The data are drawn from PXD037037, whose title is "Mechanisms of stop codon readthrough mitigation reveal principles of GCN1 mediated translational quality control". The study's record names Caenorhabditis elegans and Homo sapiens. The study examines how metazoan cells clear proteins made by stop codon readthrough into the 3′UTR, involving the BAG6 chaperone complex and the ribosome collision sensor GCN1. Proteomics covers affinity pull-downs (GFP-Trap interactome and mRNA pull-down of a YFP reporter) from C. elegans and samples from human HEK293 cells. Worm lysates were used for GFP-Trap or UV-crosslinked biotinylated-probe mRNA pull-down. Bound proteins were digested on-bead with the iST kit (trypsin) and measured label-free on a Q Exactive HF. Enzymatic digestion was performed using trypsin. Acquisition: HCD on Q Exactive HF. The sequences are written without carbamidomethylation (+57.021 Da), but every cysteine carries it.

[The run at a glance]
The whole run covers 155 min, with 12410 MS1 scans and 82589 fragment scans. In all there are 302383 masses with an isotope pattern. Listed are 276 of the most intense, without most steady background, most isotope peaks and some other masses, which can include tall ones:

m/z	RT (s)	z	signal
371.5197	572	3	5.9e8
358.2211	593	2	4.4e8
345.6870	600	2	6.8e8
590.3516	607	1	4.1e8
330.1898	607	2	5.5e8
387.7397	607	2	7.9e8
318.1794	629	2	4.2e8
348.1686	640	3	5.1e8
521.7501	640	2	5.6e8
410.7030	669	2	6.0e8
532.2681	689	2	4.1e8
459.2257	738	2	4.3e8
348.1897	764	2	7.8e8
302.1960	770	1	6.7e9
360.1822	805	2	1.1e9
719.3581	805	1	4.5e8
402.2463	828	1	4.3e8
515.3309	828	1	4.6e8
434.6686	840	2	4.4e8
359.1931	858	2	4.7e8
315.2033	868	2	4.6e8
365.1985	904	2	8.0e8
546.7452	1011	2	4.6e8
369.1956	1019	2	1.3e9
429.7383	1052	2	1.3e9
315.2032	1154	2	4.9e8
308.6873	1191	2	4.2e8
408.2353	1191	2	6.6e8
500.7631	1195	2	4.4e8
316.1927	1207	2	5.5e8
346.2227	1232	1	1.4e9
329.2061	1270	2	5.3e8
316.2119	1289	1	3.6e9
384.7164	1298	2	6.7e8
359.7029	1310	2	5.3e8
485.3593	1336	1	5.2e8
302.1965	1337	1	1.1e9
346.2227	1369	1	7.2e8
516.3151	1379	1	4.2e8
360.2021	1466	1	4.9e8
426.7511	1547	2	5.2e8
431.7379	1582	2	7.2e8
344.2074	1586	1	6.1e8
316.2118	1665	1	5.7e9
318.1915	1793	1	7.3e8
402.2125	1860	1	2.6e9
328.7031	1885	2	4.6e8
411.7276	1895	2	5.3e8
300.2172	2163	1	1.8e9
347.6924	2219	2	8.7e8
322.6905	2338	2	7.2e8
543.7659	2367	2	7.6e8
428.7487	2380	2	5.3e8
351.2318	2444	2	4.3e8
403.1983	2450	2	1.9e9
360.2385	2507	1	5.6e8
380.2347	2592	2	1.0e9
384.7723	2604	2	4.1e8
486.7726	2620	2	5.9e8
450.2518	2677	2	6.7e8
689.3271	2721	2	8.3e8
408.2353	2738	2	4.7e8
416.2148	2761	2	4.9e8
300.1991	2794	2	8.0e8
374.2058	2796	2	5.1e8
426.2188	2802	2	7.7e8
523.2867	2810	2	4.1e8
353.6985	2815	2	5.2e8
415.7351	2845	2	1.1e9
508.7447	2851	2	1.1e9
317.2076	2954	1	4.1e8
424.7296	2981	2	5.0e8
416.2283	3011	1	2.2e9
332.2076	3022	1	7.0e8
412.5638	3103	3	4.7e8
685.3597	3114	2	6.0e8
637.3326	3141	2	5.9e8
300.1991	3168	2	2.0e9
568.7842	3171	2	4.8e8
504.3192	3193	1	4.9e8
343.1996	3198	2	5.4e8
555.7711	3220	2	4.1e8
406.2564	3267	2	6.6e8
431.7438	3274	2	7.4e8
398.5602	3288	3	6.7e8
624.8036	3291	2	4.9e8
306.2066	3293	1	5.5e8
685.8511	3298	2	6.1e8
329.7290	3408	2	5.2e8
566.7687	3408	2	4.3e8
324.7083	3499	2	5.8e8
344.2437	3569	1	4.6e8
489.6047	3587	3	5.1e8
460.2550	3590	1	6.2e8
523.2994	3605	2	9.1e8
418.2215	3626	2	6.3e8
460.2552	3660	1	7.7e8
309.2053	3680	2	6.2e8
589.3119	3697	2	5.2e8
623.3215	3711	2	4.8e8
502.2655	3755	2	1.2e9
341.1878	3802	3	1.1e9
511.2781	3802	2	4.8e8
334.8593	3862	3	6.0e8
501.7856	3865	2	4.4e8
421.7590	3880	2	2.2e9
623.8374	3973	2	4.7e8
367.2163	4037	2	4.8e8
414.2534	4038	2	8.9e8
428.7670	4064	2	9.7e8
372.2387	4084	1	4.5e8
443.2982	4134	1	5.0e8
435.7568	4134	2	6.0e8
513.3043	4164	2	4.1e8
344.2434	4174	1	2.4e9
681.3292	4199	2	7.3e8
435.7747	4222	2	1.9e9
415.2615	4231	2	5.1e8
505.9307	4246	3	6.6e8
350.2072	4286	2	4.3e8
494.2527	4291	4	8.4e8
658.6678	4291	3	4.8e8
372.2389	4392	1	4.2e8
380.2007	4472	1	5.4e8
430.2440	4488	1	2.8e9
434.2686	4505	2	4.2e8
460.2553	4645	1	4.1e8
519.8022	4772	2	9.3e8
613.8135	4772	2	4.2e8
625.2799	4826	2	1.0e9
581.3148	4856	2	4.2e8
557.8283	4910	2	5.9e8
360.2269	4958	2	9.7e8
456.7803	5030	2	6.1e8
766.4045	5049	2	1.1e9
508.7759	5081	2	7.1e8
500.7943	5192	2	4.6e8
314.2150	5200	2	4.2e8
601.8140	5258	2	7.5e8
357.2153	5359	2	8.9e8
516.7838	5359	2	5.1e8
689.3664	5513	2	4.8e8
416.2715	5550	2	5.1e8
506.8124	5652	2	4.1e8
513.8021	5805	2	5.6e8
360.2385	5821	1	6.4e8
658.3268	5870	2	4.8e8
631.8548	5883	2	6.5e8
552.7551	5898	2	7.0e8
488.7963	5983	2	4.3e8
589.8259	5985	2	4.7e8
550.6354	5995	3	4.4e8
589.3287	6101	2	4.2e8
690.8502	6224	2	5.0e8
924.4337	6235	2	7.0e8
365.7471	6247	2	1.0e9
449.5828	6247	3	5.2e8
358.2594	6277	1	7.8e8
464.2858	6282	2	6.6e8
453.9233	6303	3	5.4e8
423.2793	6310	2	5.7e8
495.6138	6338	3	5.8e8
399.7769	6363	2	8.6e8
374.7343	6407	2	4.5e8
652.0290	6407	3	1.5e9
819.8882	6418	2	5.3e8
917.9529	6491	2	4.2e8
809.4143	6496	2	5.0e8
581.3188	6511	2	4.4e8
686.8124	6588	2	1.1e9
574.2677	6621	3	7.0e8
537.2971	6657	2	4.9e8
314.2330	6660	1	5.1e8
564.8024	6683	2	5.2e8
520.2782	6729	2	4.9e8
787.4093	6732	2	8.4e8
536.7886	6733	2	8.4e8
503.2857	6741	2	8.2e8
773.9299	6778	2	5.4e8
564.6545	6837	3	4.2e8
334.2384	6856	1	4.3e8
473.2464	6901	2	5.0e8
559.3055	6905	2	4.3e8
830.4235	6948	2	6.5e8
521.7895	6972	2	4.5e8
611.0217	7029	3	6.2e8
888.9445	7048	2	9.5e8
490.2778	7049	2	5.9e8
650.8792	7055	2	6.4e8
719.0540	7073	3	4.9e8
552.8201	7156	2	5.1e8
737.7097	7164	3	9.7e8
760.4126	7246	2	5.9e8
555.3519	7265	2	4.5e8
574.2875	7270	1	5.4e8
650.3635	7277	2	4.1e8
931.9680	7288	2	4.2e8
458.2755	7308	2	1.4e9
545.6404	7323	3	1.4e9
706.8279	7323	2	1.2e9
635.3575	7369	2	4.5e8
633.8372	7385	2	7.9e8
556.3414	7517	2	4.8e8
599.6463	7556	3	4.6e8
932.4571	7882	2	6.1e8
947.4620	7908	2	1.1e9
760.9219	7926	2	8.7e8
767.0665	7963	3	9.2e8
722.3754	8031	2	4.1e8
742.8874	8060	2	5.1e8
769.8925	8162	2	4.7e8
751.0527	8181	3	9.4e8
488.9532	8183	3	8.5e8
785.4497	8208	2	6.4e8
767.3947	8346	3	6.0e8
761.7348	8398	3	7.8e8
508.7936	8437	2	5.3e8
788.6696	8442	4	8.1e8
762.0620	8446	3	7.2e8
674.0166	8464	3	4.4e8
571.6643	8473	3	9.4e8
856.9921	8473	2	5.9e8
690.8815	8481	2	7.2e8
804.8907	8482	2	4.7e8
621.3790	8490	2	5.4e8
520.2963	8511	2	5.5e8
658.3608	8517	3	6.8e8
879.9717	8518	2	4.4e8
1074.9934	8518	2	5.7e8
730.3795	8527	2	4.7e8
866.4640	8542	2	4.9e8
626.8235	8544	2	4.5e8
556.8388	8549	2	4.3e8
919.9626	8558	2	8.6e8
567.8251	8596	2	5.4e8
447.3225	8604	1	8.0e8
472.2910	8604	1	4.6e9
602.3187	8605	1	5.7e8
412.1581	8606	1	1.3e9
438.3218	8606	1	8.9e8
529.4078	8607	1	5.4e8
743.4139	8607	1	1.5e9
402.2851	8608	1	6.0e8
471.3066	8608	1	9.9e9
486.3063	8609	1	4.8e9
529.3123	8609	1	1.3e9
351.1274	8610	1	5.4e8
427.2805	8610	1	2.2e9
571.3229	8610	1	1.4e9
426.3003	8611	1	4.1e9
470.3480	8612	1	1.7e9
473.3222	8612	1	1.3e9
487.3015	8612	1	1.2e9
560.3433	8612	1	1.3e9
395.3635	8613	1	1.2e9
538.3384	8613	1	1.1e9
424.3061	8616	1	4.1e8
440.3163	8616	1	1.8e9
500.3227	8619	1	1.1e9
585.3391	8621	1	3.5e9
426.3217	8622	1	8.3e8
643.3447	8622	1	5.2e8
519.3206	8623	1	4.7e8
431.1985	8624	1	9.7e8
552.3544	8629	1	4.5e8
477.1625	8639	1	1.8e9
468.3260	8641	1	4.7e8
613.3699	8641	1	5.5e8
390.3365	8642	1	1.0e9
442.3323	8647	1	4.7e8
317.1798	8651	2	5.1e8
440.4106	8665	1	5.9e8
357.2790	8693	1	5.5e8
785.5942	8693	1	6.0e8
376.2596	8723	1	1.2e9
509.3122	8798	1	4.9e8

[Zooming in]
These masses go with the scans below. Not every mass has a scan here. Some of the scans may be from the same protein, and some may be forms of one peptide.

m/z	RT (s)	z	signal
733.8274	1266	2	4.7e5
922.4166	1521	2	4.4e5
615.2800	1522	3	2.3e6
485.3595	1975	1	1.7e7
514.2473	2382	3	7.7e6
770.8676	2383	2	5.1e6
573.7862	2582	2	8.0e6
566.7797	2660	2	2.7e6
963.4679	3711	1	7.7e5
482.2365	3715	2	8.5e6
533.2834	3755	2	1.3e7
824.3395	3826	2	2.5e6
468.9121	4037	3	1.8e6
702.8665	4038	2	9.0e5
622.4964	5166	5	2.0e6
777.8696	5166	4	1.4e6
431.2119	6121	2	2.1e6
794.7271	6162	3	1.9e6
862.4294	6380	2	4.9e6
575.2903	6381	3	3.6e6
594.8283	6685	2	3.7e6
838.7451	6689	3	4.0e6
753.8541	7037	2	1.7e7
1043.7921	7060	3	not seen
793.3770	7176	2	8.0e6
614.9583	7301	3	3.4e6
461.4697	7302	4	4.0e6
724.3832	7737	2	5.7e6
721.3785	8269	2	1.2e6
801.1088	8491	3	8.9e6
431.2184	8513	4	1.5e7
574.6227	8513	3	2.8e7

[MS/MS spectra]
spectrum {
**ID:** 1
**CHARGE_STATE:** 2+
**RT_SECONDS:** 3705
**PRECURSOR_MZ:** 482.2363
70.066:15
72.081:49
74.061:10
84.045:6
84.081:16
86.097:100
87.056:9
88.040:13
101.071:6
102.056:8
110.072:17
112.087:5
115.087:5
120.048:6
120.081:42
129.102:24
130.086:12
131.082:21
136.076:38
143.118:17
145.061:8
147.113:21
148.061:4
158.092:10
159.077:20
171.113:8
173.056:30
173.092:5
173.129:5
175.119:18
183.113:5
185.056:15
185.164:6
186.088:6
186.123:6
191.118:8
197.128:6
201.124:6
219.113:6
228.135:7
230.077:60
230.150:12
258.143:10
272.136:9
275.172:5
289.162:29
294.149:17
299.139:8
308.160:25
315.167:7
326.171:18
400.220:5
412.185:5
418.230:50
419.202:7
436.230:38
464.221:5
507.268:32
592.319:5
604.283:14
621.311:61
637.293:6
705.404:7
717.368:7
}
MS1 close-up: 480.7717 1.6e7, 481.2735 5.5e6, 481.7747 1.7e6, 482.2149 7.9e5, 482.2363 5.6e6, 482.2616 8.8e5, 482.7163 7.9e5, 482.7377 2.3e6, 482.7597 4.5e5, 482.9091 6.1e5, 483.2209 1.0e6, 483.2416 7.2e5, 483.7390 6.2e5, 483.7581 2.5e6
Sequences that fit: {"DGGLNAFGGR": 0.99}
Source protein: Putative choline-phosphate cytidylyltransferase (pcyt-1, P49583)
Annotation: 86.097 imm L/I; 87.056 imm N; 88.040 a1; 112.087 imm R-NH3; 120.081 imm F; 143.118 int. GL-CO; 145.061 a2; 158.092 y1-NH3; 171.113 int. GL; 173.056 b2; 175.119 y1; 186.088 int. NA; 191.118 int. AF-CO; 219.113 int. AF; 228.135 int. LN; 230.077 b3; 272.136 y3-NH3; 289.162 y3; 419.202 y4-NH3; 436.230 y4; 507.268 y5; 604.283 y6-NH3; 621.311 y6; 717.368 y7-NH3

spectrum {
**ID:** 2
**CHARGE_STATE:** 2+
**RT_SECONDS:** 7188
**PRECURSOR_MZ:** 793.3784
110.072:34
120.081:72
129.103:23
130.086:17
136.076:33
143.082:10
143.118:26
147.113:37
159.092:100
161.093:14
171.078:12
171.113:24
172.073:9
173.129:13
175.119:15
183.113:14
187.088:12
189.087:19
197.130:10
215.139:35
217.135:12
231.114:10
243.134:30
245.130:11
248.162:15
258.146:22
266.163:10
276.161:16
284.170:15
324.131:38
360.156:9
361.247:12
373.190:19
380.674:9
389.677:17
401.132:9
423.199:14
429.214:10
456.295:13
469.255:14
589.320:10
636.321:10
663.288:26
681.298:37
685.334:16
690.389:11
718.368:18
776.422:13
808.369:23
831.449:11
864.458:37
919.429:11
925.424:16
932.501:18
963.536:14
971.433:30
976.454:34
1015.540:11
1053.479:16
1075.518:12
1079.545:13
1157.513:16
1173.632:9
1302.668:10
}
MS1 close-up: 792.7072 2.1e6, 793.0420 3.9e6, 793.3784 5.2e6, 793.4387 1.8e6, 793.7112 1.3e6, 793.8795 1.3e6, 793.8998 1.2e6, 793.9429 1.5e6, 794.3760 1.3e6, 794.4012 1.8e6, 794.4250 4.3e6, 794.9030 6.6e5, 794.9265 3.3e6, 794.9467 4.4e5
Sequences that fit: {"STGNFM(ox)TLEEAIEK": 0.99}
Source protein: Leucine--tRNA ligase (lars-1, Q09996)
Annotation: 120.081 imm F; 129.103 y1-H2O; 130.086 y1-NH3; 147.113 y1; 161.093 a2; 171.078 b2-H2O; 189.087 b2; 258.146 y2-H2O; 276.161 y2; 360.156 b4; 589.320 y5; 718.368 y6; 831.449 y7; 932.501 y8; 1015.540 y9-CH4SO; 1079.545 y9
Probably mixed in: DAHVNGSPFQFTVGSFSEGGAHK (3+, m/z 792.71): 324.131 b3; 423.199 b4; 469.255 y5; 681.298 b7; 685.334 y7; 919.429 y9; 925.424 b9; 976.454 y10; 1053.479 b10; 1075.518 y11

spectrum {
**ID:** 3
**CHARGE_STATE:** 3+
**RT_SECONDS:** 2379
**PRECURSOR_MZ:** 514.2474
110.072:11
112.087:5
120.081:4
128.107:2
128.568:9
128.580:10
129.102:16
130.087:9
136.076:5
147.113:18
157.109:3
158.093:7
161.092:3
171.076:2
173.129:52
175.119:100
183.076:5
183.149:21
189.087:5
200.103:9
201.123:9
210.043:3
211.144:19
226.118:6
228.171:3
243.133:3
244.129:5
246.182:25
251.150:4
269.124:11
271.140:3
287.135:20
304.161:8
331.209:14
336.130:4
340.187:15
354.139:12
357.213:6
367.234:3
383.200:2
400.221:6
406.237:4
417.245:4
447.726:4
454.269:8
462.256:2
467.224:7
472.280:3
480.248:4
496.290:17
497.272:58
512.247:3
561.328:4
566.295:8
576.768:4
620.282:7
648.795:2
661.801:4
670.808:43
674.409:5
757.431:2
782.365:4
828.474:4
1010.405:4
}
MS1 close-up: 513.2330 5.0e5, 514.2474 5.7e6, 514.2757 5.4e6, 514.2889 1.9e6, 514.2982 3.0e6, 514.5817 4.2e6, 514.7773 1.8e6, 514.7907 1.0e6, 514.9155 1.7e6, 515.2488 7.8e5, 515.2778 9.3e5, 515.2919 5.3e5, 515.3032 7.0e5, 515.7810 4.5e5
Sequences that fit: {"TVTSEEERYDGVR": 0.99}
Source protein: Putative choline-phosphate cytidylyltransferase (pcyt-1, P49583)
Annotation: 112.087 imm R-NH3; 136.076 imm Y; 157.109 y1-H2O; 158.093 y1-NH3; 173.129 a2; 175.119 y1; 201.123 b2; 331.209 y3; 383.200 y6^2; 447.726 y7^2; 512.247 y8^2; 576.768 y9^2; 620.282 y10^2; 661.801 y11-H2O^2; 670.808 y11^2
Probably mixed in: DTHLVTDVK (2+, m/z 514.28): 147.113 y1; 246.182 y2; 354.139 b3; 462.256 y4; 467.224 b4; 561.328 y5; 566.295 b5; 674.409 y6; 782.365 b7

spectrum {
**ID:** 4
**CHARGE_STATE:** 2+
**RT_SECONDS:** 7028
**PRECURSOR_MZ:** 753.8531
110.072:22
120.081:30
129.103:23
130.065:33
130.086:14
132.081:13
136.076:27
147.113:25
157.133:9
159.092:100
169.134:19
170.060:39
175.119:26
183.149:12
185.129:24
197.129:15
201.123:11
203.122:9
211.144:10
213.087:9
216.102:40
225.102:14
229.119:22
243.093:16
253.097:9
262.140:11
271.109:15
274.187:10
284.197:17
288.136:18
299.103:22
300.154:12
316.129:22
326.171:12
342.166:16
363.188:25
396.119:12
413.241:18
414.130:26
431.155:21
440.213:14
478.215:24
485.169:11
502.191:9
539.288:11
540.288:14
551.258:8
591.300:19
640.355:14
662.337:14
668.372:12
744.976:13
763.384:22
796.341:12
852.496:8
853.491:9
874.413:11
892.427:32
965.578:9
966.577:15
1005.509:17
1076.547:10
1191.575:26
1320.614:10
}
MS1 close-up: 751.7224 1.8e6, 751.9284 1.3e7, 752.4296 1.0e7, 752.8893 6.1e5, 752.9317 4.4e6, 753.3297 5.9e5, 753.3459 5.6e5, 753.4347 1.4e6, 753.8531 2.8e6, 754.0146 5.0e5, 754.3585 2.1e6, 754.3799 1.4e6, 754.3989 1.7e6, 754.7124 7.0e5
Sequences that fit: {"WEDAIETALDTDK": 0.99}
Source protein: Thioredoxin domain-containing protein (txdc-12.1, Q9NA78)
Annotation: 129.103 y1-H2O; 130.086 y1-NH3; 147.113 y1; 159.092 imm W; 262.140 y2; 288.136 a2; 300.154 int. DAI; 316.129 b2; 363.188 y3; 431.155 b3; 478.215 y4; 502.191 b4; 591.300 y5; 662.337 y6; 763.384 y7; 874.413 y8-H2O; 892.427 y8; 1005.509 y9; 1076.547 y10; 1191.575 y11; 1320.614 y12

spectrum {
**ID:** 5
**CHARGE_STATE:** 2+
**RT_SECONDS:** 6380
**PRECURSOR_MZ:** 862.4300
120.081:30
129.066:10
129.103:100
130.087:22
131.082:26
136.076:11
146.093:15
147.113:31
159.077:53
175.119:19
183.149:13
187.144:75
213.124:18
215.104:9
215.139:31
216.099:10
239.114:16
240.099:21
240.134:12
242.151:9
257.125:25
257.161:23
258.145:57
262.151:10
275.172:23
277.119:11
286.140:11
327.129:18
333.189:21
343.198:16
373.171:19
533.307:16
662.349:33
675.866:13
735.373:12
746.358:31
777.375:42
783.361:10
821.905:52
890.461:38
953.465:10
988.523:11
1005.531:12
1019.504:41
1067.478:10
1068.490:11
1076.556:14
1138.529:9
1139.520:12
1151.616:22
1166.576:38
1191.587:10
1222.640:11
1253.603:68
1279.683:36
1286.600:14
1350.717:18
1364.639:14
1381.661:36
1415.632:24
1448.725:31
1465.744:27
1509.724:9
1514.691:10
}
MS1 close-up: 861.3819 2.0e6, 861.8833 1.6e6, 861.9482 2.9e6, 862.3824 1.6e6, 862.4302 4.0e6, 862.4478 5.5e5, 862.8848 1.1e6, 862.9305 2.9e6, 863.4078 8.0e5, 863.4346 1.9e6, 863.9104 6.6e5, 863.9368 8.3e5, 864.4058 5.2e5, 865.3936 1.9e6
Sequences that fit: {"TLQQSFEIDETVASR": 0.99}
Source protein: Sorting nexin lst-4 (lst-4, Q8I4E2)
Annotation: 120.081 imm F; 175.119 y1; 187.144 a2; 215.139 b2; 240.134 int. VAS-H2O; 258.145 int. VAS; 262.151 y2; 333.189 y3; 343.198 b3; 533.307 y5; 662.349 y6; 746.358 y13-H2O^2; 777.375 y7; 890.461 y8; 1019.504 y9; 1166.576 y10; 1253.603 y11; 1364.639 y12-NH3; 1381.661 y12; 1509.724 y13

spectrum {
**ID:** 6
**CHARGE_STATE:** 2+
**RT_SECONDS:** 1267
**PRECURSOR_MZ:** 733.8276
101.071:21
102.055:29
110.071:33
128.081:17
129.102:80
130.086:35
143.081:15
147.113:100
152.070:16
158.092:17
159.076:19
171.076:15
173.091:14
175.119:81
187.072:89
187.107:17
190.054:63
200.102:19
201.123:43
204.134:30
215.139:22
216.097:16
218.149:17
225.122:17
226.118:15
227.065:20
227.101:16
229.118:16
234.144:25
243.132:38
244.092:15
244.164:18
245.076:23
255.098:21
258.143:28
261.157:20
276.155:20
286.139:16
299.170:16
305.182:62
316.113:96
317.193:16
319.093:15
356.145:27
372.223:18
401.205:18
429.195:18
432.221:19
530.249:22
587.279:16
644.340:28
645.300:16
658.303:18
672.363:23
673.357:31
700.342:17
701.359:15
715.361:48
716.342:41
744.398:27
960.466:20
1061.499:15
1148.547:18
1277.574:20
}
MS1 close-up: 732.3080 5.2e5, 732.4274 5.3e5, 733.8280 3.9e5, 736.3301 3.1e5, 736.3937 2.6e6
Sequences that fit: {"(ac)-M(ox)ESTSEAGESPRK": 0.99}
Source protein: GTF3C1 extended winged-helix domain-containing protein (tftc-1, U4PBT1)
Annotation: 102.055 imm E; 129.102 y1-H2O; 130.086 y1-NH3; 147.113 y1; 190.054 b1; 255.098 b2-CH4SO; 319.093 b2; 673.357 y6; 744.398 y7; 960.466 y9; 1061.499 y10; 1148.547 y11; 1277.574 y12

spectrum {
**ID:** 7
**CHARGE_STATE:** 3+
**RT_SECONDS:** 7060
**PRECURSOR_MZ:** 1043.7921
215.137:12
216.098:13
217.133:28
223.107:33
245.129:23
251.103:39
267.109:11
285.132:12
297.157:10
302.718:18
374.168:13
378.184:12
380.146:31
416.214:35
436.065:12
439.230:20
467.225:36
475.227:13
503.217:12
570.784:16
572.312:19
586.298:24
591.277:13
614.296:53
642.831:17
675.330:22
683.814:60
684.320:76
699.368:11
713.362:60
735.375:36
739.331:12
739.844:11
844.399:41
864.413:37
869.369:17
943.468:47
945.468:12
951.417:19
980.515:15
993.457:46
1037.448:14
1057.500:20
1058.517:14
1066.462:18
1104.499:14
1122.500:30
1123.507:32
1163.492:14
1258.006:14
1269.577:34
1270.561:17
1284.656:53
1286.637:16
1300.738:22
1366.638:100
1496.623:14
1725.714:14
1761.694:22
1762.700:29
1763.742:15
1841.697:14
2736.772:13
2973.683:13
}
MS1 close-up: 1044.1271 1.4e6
Sequences that fit: {"LSEHFVMVNTEDDDEPFEEEYRPDGK selected as M+2": 0.98}
Source protein: Thioredoxin domain-containing protein (txdc-12.1, Q9NA78)
Annotation: 216.098 int. NT; 217.133 int. PF-CO; 245.129 int. PF; 267.109 int. EH; 285.132 int. HF; 374.168 int. EPF; 378.184 int. FVM; 416.214 y4; 439.230 a4; 467.225 b4; 570.784 b10-H2O^2; 572.312 y5; 586.298 a5; 614.296 b5; 683.814 y11^2; 684.320 y11^2 M+1; 713.362 b6; 735.375 y6; 739.331 y12-H2O^2; 844.399 b7; 864.413 y7; 943.468 b8; 993.457 y8; 1037.448 parent-NH3^3; 1057.500 b9; 1104.499 y9-H2O; 1122.500 y9; 1123.507 y9 M+1; 1269.577 y10; 1270.561 b11-NH3; 1366.638 y11; 1725.714 y14; 1761.694 b15; 1762.700 b15 M+1

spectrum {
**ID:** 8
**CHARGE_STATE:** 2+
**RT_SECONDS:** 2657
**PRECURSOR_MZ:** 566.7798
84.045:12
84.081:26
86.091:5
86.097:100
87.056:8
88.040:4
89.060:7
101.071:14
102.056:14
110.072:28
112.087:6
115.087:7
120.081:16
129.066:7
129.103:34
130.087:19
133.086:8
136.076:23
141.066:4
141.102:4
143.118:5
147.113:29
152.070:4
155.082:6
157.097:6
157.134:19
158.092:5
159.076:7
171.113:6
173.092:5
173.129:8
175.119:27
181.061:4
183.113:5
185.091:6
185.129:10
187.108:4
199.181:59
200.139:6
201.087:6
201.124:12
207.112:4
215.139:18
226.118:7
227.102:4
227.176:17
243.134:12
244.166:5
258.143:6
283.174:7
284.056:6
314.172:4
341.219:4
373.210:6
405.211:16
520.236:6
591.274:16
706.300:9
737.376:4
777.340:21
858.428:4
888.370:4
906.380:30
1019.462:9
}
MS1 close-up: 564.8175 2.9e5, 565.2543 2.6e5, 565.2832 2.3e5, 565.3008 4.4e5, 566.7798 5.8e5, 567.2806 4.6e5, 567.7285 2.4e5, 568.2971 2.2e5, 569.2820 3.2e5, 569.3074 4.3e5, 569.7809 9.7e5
Sequences that fit: {"LLEADADTER": 0.99}
Source protein: ASC-1 (trip-4, G5EDK1)
Annotation: 84.045 imm E-H2O; 86.097 imm L/I; 88.040 imm D; 102.056 imm E; 112.087 imm R-NH3; 158.092 y1-NH3; 175.119 y1; 199.181 a2; 227.176 b2; 314.172 int. LEA; 405.211 y3; 520.236 y4; 591.274 y5; 706.300 y6; 777.340 y7; 888.370 y8-H2O; 906.380 y8; 1019.462 y9

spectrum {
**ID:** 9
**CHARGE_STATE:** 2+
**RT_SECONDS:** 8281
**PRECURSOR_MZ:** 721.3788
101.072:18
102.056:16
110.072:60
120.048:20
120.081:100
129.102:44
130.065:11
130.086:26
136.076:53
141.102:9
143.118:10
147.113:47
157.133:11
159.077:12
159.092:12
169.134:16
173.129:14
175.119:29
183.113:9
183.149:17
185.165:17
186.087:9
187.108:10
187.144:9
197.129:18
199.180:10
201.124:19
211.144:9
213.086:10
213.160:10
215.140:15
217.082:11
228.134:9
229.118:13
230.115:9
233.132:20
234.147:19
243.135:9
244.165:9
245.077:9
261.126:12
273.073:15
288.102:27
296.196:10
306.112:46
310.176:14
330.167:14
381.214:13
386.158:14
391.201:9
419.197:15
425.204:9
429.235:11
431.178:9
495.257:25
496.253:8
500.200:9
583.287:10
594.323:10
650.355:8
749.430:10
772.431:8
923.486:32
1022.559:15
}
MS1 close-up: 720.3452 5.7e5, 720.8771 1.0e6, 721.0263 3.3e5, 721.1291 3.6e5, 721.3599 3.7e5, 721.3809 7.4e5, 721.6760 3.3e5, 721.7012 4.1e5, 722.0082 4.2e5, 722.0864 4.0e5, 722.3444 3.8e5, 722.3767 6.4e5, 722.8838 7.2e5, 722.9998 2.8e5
Sequences that fit: {"GTM(ox)LVSELVNFSK selected as M+1": 0.99}
Source protein: Nucleolar protein 9 (CELE_ZK792.5, Q23591)
Annotation: 102.056 imm E; 120.081 imm F; 129.102 y1-H2O; 130.086 y1-NH3; 147.113 y1; 159.077 b2; 234.147 y2; 288.102 b3-H2O; 306.112 b3; 330.167 int. SEL; 381.214 y3; 391.201 a4; 419.197 b4; 429.235 int. LVSE; 495.257 y4; 594.323 y5; 923.486 y8; 1022.559 y9

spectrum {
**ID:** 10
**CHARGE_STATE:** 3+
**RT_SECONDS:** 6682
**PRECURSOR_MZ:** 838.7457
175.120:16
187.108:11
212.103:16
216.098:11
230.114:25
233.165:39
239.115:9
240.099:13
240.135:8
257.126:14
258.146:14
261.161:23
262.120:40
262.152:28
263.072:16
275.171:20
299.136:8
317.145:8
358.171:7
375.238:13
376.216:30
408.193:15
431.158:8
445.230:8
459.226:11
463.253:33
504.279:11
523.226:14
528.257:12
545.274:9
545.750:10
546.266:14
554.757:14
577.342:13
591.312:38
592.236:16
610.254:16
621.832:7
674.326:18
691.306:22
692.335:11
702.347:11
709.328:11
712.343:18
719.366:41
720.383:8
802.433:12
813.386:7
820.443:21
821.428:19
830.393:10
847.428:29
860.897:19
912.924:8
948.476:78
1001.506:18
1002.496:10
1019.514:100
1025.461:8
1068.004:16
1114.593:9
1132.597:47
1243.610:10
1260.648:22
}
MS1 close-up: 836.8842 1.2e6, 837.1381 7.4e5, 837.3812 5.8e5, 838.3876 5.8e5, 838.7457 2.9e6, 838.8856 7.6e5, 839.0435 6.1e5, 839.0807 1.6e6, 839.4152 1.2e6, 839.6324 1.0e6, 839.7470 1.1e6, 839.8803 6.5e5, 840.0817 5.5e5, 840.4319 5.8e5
Sequences that fit: {"FIM(ox)DSVSQTTQQLATQQSEISR": 0.99}
Source protein: Peroxisomal membrane protein PEX14 (prx-14, Q93930)
Annotation: 175.120 y1; 187.108 int. SV; 212.103 int. QT-H2O; 216.098 int. SQ; 230.114 int. QT; 233.165 a2; 257.126 int. QQ; 261.161 b2; 262.152 y2; 263.072 int. M(ox)D; 299.136 int. SQT-H2O; 317.145 int. SQT; 358.171 int. TQQ; 375.238 y3; 408.193 b3; 459.226 b4-CH4SO; 504.279 y4; 523.226 b4; 591.312 y5; 592.236 b5-H2O; 610.254 b5; 621.832 y11-H2O^2; 691.306 b6-H2O; 702.347 y6-NH3; 709.328 b6; 719.366 y6; 830.393 y7-NH3; 847.428 y7; 948.476 y8; 1001.506 y9-H2O; 1002.496 y9-NH3; 1019.514 y9; 1025.461 b9; 1114.593 y10-H2O; 1132.597 y10; 1243.610 y11-NH3; 1260.648 y11

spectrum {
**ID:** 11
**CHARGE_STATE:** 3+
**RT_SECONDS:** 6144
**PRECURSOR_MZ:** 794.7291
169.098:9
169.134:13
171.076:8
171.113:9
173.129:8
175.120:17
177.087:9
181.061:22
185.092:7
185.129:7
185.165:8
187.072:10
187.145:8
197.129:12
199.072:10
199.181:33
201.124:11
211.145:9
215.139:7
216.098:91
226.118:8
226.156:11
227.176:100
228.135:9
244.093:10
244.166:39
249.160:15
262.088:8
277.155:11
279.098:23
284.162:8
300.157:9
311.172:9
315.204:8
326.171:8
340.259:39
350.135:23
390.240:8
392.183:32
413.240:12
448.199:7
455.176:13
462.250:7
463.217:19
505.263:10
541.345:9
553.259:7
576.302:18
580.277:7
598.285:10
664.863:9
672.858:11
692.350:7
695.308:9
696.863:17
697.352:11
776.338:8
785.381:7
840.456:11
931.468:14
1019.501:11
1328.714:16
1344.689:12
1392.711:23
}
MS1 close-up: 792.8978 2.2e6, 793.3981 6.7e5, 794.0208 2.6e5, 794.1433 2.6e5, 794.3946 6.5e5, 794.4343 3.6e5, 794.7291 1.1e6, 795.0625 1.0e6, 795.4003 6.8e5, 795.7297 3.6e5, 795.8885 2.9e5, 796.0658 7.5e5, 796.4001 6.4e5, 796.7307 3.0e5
Sequences that fit: {"SQIGTENM(ox)IPIGGHPQM(ox)MIAPK": 0.30, "SQIGTENM(ox)IPIGGHPQMM(ox)IAPK": 0.30}
Source protein: Peroxisomal membrane protein PEX14 (prx-14, Q93930), if the peptide is right
Annotation, taking the likeliest candidate: 199.072 b2-NH3; 216.098 b2; 226.156 y2-H2O; 228.135 int. IGG; 244.166 y2; 311.172 b3-H2O; 315.204 y3; 462.250 int. PIGGH; 598.285 b6-H2O; 664.863 y13-CH4SO^2; 696.863 y13^2; 931.468 y8; 1328.714 y13-CH4SO; 1392.711 y13

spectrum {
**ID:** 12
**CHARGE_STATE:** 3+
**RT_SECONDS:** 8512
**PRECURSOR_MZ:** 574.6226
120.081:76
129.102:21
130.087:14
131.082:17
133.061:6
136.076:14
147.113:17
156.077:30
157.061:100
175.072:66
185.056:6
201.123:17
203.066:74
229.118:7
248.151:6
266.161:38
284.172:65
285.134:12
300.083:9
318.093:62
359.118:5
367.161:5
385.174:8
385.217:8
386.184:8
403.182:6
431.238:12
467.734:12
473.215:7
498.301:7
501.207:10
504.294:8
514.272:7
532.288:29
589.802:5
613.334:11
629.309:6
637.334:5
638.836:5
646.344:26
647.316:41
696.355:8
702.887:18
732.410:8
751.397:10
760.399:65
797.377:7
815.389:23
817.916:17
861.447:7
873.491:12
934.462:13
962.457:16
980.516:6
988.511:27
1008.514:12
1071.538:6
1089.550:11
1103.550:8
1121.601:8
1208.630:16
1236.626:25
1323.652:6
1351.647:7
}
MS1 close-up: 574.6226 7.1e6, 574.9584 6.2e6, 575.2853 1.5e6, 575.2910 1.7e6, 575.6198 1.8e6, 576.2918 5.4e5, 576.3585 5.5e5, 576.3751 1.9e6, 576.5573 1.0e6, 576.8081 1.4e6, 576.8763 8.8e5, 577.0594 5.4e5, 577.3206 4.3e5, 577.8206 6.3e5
Sequences that fit: {"SDDIIRDFIDTFHK": 0.99}
Source protein: Putative choline-phosphate cytidylyltransferase (pcyt-1, P49583)
Annotation: 120.081 imm F; 129.102 y1-H2O; 130.087 y1-NH3; 147.113 y1; 175.072 a2; 185.056 b2-H2O; 201.123 int. DI-CO; 203.066 b2; 229.118 int. DI; 266.161 y2-H2O; 284.172 y2; 285.134 int. FH; 300.083 b3-H2O; 318.093 b3; 385.217 int. IRD; 386.184 int. TFH; 431.238 y3; 473.215 b8-NH3^2; 498.301 int. DIIR; 501.207 int. DTFH; 514.272 y4-H2O; 532.288 y4; 589.802 y9^2; 629.309 y5-H2O; 637.334 y10-H2O^2; 646.344 y10^2; 647.316 y5; 702.887 y11^2; 751.397 y12-H2O^2; 760.399 y6; 797.377 b7-H2O; 815.389 b7; 817.916 y13^2; 934.462 a8; 962.457 b8

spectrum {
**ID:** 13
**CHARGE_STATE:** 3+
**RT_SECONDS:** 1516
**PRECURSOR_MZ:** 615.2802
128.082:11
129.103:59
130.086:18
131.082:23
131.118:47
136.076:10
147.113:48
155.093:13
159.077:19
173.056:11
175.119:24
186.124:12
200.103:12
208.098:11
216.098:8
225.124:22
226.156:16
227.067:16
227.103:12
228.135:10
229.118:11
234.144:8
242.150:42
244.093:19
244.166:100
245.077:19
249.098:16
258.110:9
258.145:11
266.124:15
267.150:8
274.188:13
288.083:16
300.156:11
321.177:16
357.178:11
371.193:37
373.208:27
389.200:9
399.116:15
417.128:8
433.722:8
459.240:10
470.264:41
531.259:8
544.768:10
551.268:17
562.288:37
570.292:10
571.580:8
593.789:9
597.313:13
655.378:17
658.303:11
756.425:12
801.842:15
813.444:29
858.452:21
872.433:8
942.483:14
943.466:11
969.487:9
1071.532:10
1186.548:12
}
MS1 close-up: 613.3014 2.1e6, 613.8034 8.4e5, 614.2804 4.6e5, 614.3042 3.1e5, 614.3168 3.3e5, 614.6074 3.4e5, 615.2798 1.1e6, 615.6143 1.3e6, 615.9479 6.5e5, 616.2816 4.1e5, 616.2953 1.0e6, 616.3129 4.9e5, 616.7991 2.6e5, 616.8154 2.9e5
Sequences that fit: {"LQDGDEDEEGTGKPEPK": 0.99}
Source protein: Uncharacterized protein T20B12.3 (T20B12.3, P41843)
Annotation: 129.103 y1-H2O; 130.086 y1-NH3; 147.113 y1; 216.098 int. GTG; 225.124 b2-NH3; 226.156 y2-H2O; 242.150 b2; 244.166 y2; 288.083 int. DGD; 357.178 b3; 373.208 y3; 417.128 int. DGDE; 470.264 y4; 593.789 y11^2; 655.378 y6; 658.303 y12^2; 756.425 y7; 801.842 y15^2; 813.444 y8; 942.483 y9; 1071.532 y10

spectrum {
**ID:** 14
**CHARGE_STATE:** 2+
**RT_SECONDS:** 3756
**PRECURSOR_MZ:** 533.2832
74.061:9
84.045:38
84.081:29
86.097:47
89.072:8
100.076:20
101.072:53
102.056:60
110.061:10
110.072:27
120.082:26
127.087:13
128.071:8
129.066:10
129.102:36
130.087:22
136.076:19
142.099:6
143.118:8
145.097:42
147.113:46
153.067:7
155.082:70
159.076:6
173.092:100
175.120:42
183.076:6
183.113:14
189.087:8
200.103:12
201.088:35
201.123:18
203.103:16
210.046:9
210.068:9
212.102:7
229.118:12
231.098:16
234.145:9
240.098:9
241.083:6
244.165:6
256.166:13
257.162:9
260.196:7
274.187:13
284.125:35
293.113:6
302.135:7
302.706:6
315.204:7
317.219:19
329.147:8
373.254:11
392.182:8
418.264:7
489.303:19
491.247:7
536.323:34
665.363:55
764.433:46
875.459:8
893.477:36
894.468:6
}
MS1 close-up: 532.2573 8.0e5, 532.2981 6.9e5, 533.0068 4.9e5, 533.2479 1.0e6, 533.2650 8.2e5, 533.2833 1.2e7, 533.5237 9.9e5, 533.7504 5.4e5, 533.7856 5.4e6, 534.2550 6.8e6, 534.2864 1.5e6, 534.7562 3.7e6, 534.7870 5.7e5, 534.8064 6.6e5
Sequences that fit: {"ATEVEYVVR": 0.99}
Source protein: Putative choline-phosphate cytidylyltransferase (pcyt-1, P49583)
Annotation: 74.061 imm T; 84.045 imm E-H2O; 102.056 imm E; 136.076 imm Y; 145.097 a2; 155.082 b2-H2O; 173.092 b2; 175.120 y1; 257.162 y2-NH3; 274.187 y2; 284.125 b3-H2O; 302.135 b3; 373.254 y3; 392.182 int. VEY; 491.247 int. VEYV; 536.323 y4; 665.363 y5; 764.433 y6; 875.459 y7-H2O; 893.477 y7

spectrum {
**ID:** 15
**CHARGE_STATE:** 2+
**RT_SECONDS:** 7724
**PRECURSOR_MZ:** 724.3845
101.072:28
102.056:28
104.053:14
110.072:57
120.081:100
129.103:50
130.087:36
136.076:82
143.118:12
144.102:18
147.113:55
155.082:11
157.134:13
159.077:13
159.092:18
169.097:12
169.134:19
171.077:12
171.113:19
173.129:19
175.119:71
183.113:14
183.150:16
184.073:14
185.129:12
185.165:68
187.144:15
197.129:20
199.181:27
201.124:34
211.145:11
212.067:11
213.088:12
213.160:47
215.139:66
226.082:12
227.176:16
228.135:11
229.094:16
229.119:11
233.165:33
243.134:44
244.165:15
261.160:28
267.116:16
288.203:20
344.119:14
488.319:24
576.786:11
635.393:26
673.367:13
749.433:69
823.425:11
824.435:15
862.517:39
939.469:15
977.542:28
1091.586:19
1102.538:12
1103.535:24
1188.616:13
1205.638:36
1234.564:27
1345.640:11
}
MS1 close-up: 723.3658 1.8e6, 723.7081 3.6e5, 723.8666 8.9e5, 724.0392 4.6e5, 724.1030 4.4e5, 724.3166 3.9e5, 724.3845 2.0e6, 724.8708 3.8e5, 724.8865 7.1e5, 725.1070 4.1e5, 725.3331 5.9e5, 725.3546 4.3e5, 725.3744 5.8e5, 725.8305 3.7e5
Sequences that fit: {"LENNDINFSILR": 0.99}
Source protein: CRAL-TRIO domain-containing protein (ctg-2, Q22467)
Annotation: 102.056 imm E; 120.081 imm F; 175.119 y1; 215.139 a2; 243.134 b2; 288.203 y2; 344.119 int. NND; 488.319 y4; 635.393 y5; 749.433 y6; 862.517 y7; 977.542 y8; 1091.586 y9; 1188.616 y10-NH3; 1205.638 y10

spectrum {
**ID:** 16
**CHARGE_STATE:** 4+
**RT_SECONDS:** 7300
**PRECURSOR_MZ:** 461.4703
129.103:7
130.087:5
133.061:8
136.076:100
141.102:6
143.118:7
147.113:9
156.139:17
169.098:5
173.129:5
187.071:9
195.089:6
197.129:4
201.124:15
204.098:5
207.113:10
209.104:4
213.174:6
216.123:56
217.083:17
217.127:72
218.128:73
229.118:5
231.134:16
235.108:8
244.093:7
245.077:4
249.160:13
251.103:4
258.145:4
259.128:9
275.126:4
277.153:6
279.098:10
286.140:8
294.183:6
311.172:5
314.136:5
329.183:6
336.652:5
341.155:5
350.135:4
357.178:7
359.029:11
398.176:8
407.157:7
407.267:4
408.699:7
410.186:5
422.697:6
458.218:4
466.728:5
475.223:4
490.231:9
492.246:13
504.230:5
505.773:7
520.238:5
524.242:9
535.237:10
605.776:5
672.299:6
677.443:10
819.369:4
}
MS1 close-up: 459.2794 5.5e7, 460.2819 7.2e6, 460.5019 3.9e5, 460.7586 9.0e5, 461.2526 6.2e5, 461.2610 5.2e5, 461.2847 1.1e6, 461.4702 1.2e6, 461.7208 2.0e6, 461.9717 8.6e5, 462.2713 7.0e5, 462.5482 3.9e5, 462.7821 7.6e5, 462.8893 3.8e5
Sequences that fit: {"IYADGIYDLFHHGHAN": 0.99}
Source protein: Putative choline-phosphate cytidylyltransferase (pcyt-1, P49583)
Annotation: 133.061 y1; 136.076 imm Y; 187.071 y2-NH3; 204.098 y2; 244.093 int. ADG; 249.160 a2; 277.153 b2; 286.140 int. DGI; 336.652 y6^2; 341.155 y3; 350.135 int. YAD; 357.178 int. ADGI; 398.176 y4; 407.157 int. YADG; 410.186 y7^2; 458.218 y8-NH3^2; 466.728 y8^2; 492.246 a5; 520.238 b5; 524.242 y9^2; 535.237 y5; 605.776 y10^2; 672.299 y6; 819.369 y7

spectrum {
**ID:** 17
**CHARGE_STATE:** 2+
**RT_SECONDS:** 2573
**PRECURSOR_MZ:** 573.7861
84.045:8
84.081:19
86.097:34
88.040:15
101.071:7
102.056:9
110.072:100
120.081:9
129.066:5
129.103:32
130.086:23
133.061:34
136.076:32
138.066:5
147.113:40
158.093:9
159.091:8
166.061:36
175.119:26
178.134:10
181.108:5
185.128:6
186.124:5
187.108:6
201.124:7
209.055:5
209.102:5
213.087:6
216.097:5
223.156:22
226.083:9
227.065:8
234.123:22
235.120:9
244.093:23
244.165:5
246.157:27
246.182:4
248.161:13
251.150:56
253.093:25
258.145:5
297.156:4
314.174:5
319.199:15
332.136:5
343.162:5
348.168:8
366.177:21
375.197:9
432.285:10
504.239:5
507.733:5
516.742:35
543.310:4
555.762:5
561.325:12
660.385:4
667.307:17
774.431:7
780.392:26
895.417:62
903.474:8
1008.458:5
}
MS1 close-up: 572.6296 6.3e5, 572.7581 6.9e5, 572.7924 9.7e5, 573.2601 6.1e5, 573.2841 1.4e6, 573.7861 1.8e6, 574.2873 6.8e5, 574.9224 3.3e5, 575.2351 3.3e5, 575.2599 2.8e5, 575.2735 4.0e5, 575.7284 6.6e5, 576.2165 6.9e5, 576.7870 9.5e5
Sequences that fit: {"DQENVELATK": 0.99}
Source protein: E3 ubiquitin-protein ligase makorin (lep-2, Q9N373)
Annotation: 84.045 imm E-H2O; 84.081 imm K-NH3; 86.097 imm L/I; 88.040 a1; 101.071 imm Q; 102.056 imm E; 129.103 y1-H2O; 130.086 y1-NH3; 147.113 y1; 216.097 a2; 226.083 b2-H2O; 227.065 b2-NH3; 244.093 b2; 248.161 y2; 314.174 int. ELA; 319.199 y3; 343.162 int. ENV; 432.285 y4; 543.310 y5-H2O; 561.325 y5; 774.431 y7; 903.474 y8
Probably mixed in: LHDLYEEAR (2+, m/z 573.28): 175.119 y1; 246.157 y2; 251.150 b2; 366.177 b3; 375.197 y3; 504.239 y4; 667.307 y5; 780.392 y6; 895.417 y7

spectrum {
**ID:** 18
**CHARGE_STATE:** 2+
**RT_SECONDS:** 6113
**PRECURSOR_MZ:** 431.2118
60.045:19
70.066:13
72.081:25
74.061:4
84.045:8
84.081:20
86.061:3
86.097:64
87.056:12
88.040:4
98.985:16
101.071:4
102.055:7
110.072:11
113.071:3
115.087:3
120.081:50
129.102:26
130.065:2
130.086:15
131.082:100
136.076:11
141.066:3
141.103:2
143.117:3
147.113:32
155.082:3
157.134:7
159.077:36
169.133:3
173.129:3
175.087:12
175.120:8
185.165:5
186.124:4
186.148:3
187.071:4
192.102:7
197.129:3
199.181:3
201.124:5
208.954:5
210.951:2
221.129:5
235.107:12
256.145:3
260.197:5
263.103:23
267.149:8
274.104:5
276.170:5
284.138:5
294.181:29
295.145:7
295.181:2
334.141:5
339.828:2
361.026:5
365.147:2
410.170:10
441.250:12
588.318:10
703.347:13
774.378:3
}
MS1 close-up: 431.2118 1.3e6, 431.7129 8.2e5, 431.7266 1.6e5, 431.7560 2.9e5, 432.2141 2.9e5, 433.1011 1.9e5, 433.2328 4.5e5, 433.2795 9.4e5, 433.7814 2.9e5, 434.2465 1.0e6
Sequences that fit: {"SADFFFK": 0.99}
Source protein: Uncharacterized protein T20B12.3 (T20B12.3, P41843)
Annotation: 60.045 a1; 84.081 imm K-NH3; 88.040 imm D; 120.081 imm F; 129.102 y1-H2O; 130.086 y1-NH3; 131.082 a2; 141.066 b2-H2O; 147.113 y1; 159.077 b2; 187.071 int. AD; 235.107 int. DF-CO; 263.103 int. DF; 267.149 int. FF-CO; 274.104 b3; 276.170 y2-H2O; 294.181 y2; 295.145 int. FF; 334.141 int. ADF; 410.170 int. DFF; 441.250 y3; 588.318 y4; 703.347 y5; 774.378 y6

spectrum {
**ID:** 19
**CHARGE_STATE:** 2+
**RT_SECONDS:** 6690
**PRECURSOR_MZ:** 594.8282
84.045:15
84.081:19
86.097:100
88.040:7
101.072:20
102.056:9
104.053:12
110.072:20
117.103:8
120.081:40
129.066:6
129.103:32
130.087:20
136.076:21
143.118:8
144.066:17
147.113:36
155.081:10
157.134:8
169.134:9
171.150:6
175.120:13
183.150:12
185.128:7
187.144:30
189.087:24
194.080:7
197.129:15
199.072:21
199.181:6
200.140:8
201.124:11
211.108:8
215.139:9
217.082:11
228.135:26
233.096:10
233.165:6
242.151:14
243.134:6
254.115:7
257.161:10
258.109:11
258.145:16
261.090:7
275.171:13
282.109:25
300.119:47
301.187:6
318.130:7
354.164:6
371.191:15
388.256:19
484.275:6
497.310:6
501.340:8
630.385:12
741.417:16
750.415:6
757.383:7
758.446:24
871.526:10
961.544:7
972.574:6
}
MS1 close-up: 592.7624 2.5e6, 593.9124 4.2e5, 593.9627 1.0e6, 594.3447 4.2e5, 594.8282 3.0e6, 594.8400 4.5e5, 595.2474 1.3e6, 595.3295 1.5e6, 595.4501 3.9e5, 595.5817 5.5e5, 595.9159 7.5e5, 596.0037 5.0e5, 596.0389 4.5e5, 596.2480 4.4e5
Sequences that fit: {"DTTIQEILQK": 0.99}
Source protein: Rad60/SUMO-like domain-containing protein (CELE_T04A8.8, Q22144)
Annotation: 84.045 imm E-H2O; 84.081 imm K-NH3; 86.097 imm L/I; 88.040 a1; 101.072 imm Q; 102.056 imm E; 129.103 y1-H2O; 130.087 y1-NH3; 147.113 y1; 187.144 int. TI-CO; 189.087 a2; 197.129 int. TI-H2O; 199.072 b2-H2O; 215.139 int. TI; 217.082 b2; 242.151 int. IQ; 243.134 int. EI; 257.161 y2-H2O; 258.109 int. QE; 258.145 y2-NH3; 275.171 y2; 300.119 b3-H2O; 318.130 b3; 371.191 int. IQE; 388.256 y3; 484.275 int. IQEI; 501.340 y4; 630.385 y5; 741.417 y6-NH3; 758.446 y6; 871.526 y7; 972.574 y8

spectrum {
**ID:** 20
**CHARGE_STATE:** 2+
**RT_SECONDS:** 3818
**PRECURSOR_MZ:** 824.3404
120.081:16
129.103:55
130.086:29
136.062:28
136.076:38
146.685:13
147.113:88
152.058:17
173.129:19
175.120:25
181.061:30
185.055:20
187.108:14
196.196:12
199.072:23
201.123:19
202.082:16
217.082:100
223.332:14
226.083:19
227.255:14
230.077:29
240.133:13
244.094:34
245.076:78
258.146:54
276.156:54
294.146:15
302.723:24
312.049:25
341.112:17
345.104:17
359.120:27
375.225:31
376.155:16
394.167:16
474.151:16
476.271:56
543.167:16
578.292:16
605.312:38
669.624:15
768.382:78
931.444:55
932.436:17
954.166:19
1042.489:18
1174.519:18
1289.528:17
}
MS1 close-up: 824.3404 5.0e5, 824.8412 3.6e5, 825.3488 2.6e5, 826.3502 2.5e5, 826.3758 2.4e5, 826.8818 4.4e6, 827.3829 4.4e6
Sequences that fit: {"DENDDQYYETVEK": 0.99}
Source protein: DFDF domain-containing protein (edc-3, Q21740)
Annotation: 129.103 y1-H2O; 130.086 y1-NH3; 136.076 imm Y; 147.113 y1; 173.129 int. TV-CO; 201.123 int. TV; 202.082 int. ND-CO; 217.082 a2; 226.083 int. EN-H2O; 230.077 int. ND; 244.094 int. EN; 245.076 b2; 258.146 y2-H2O; 276.156 y2; 341.112 b3-H2O; 345.104 int. NDD; 359.120 b3; 375.225 y3; 474.151 b4; 476.271 y4; 605.312 y5; 768.382 y6; 931.444 y7; 1042.489 y8-NH3; 1174.519 y9; 1289.528 y10

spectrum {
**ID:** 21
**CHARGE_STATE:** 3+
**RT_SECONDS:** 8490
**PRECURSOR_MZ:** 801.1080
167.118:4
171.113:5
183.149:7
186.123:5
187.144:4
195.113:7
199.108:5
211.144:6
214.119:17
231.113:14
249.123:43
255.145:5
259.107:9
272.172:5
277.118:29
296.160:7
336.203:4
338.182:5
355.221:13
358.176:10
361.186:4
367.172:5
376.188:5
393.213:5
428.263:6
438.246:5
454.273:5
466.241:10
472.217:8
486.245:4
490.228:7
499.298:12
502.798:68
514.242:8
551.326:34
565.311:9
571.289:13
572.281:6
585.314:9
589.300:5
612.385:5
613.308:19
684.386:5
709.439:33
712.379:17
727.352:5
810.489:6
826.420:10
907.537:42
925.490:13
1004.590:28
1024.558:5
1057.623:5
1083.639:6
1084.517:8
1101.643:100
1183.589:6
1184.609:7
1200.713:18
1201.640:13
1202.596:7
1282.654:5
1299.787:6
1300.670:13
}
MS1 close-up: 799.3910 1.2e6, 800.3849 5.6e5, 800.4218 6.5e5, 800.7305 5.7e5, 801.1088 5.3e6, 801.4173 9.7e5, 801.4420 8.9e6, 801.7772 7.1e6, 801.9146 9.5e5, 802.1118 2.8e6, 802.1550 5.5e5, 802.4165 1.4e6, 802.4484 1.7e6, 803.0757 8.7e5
Sequences that fit: {"EFVNVFGATHVVPPPTPLAGVPR": 0.99}
Source protein: ZM domain-containing protein (hpo-34, Q6A2D2)
Annotation: 167.118 int. PP-CO; 171.113 int. PT-CO; 183.149 int. PL-CO; 186.123 y3^2; 195.113 int. PP; 199.108 int. PT; 211.144 int. PL; 214.119 int. VN; 249.123 a2; 255.145 y2-NH3; 259.107 b2-H2O; 272.172 y2; 277.118 b2; 296.160 int. PPT; 336.203 int. HVV; 338.182 int. THV; 355.221 y7^2; 358.176 b3-H2O; 361.186 int. FVN; 367.172 int. GATH; 376.188 b3; 393.213 int. PPPT; 428.263 y4; 454.273 y9^2; 472.217 b4-H2O; 490.228 b4; 499.298 y5; 502.798 y10^2; 551.326 y11^2; 571.289 b5-H2O; 589.300 b5; 612.385 y6; 709.439 y7; 810.489 y8; 907.537 y9; 1004.590 y10; 1083.639 y11-H2O; 1084.517 b10-H2O; 1101.643 y11; 1183.589 b11-H2O; 1200.713 y12; 1282.654 b12-H2O; 1299.787 y13; 1300.670 b12

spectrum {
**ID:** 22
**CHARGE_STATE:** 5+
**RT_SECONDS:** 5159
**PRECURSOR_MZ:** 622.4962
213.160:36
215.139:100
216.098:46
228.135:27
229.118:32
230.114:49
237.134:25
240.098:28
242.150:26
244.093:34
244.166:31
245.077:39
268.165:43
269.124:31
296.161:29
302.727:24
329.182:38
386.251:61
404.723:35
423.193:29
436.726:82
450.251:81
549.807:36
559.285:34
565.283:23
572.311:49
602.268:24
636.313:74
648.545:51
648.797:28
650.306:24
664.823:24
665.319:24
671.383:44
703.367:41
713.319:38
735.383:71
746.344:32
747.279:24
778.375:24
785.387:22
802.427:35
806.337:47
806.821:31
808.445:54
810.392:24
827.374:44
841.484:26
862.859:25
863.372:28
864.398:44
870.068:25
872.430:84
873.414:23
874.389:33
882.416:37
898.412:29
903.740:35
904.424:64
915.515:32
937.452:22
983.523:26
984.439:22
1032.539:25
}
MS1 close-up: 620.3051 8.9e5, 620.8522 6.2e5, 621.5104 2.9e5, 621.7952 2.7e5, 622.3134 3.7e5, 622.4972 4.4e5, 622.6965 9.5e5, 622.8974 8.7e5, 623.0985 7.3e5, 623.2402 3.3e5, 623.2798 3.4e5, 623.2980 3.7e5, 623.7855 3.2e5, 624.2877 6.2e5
Sequences that fit: {"NATLTQENVHEHDQYDDLIHVADM(ox)RK": 0.99}
Source protein: ZM domain-containing protein (hpo-34, Q6A2D2)
Annotation: 269.124 b3-H2O; 329.182 y8^3; 386.251 y3-CH4SO; 404.723 y7-CH4SO^2; 436.726 y7^2; 450.251 y3; 549.807 y9^2; 565.283 y4; 572.311 y5-CH4SO; 636.313 y5; 664.823 y11^2; 665.319 y11^2 M+1; 671.383 y6-CH4SO; 713.319 y17^3; 735.383 y6; 746.344 b19^3; 808.445 y7-CH4SO; 810.392 y13^2; 827.374 y20^3; 870.068 y21^3; 872.430 y7; 903.740 y22^3

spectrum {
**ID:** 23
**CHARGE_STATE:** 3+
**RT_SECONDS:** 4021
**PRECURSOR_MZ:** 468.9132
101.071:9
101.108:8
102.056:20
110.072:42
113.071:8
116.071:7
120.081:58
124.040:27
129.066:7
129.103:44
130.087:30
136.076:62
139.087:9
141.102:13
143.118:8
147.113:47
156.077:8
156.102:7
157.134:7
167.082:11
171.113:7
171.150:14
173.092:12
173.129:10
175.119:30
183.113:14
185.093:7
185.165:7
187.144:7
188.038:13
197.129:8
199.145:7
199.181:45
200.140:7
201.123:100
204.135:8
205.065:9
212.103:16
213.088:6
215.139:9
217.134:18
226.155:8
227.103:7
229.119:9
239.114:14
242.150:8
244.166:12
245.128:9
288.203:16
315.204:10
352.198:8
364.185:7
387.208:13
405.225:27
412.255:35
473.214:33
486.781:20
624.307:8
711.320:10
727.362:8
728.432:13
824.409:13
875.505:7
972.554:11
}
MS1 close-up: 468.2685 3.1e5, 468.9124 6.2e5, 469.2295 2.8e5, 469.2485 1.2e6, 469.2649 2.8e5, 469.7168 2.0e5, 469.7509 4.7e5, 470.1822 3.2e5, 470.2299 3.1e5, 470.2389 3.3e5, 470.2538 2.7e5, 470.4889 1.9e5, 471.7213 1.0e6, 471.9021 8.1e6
Sequences that fit: {"DIGM(ox)PFSTKPPAK": 0.99}
Source protein: HTH cro/C1-type domain-containing protein (mbf-1, Q9XTV4)
Annotation: 101.108 imm K; 120.081 imm F; 129.103 y1-H2O; 130.087 y1-NH3; 147.113 y1; 200.140 y2-H2O; 201.123 a2; 229.119 b2; 315.204 y3; 412.255 y4; 486.781 y9^2; 728.432 y7; 875.505 y8; 972.554 y9

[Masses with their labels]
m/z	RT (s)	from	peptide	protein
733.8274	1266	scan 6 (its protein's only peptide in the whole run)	(ac)-M(ox)ESTSEAGESPRK	tftc-1 (rests on one peptide)
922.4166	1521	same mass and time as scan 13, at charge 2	LQDGDEDEEGTGKPEPK	T20B12.3
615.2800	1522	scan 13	LQDGDEDEEGTGKPEPK	T20B12.3
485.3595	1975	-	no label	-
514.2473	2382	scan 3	TVTSEEERYDGVR	pcyt-1
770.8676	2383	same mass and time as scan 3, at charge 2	TVTSEEERYDGVR	pcyt-1
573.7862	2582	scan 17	DQENVELATK	lep-2
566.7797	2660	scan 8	LLEADADTER	trip-4
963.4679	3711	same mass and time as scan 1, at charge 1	DGGLNAFGGR	pcyt-1
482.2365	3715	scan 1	DGGLNAFGGR	pcyt-1
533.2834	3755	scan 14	ATEVEYVVR	pcyt-1
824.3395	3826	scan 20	DENDDQYYETVEK	edc-3
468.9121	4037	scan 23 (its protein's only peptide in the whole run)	DIGM(ox)PFSTKPPAK	mbf-1 (rests on one peptide)
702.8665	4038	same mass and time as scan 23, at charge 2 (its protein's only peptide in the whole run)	DIGM(ox)PFSTKPPAK	mbf-1 (rests on one peptide)
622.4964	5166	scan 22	NATLTQENVHEHDQYDDLIHVADM(ox)RK	hpo-34
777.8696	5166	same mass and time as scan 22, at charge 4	NATLTQENVHEHDQYDDLIHVADM(ox)RK	hpo-34
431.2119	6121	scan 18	SADFFFK	T20B12.3
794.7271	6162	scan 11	SQIGTENM(ox)IPIGGHPQM(ox)MIAPK (only a guess)	prx-14, if the peptide is right
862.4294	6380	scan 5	TLQQSFEIDETVASR	lst-4
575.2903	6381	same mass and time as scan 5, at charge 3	TLQQSFEIDETVASR	lst-4
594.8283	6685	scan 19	DTTIQEILQK	Rad60/SUMO-like domain-containing protein (Q22144)
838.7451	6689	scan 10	FIM(ox)DSVSQTTQQLATQQSEISR	prx-14
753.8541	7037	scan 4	WEDAIETALDTDK	txdc-12.1
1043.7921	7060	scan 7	LSEHFVMVNTEDDDEPFEEEYRPDGK selected as M+2	txdc-12.1
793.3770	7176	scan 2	STGNFM(ox)TLEEAIEK	lars-1
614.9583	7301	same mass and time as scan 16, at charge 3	IYADGIYDLFHHGHAN	pcyt-1
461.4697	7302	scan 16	IYADGIYDLFHHGHAN	pcyt-1
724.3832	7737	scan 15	LENNDINFSILR	ctg-2
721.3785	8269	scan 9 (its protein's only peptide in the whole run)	GTM(ox)LVSELVNFSK selected as M+1	Nucleolar protein 9 (Q23591) (rests on one peptide)
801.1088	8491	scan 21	EFVNVFGATHVVPPPTPLAGVPR	hpo-34
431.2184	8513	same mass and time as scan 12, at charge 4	SDDIIRDFIDTFHK	pcyt-1
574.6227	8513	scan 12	SDDIIRDFIDTFHK	pcyt-1

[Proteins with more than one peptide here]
- Scans 1, 3, 12, 14 and 16: 5 peptides of Putative choline-phosphate cytidylyltransferase (pcyt-1, P49583). These scans cover residues 30-38, 83-98, 129-141 and 268-291 of its 362 residues.
- Scans 4 and 7: 2 peptides of Thioredoxin domain-containing protein (txdc-12.1, Q9NA78). These scans cover residues 42-54 and 87-112 of its 186 residues.
- Scans 13 and 18: 2 peptides of Uncharacterized protein T20B12.3 (T20B12.3, P41843). These scans cover residues 232-238 and 439-455 of its 504 residues.
- Scans 21 and 22: 2 peptides of ZM domain-containing protein (hpo-34, Q6A2D2). These scans cover residues 1304-1326 and 1406-1431 of its 1453 residues.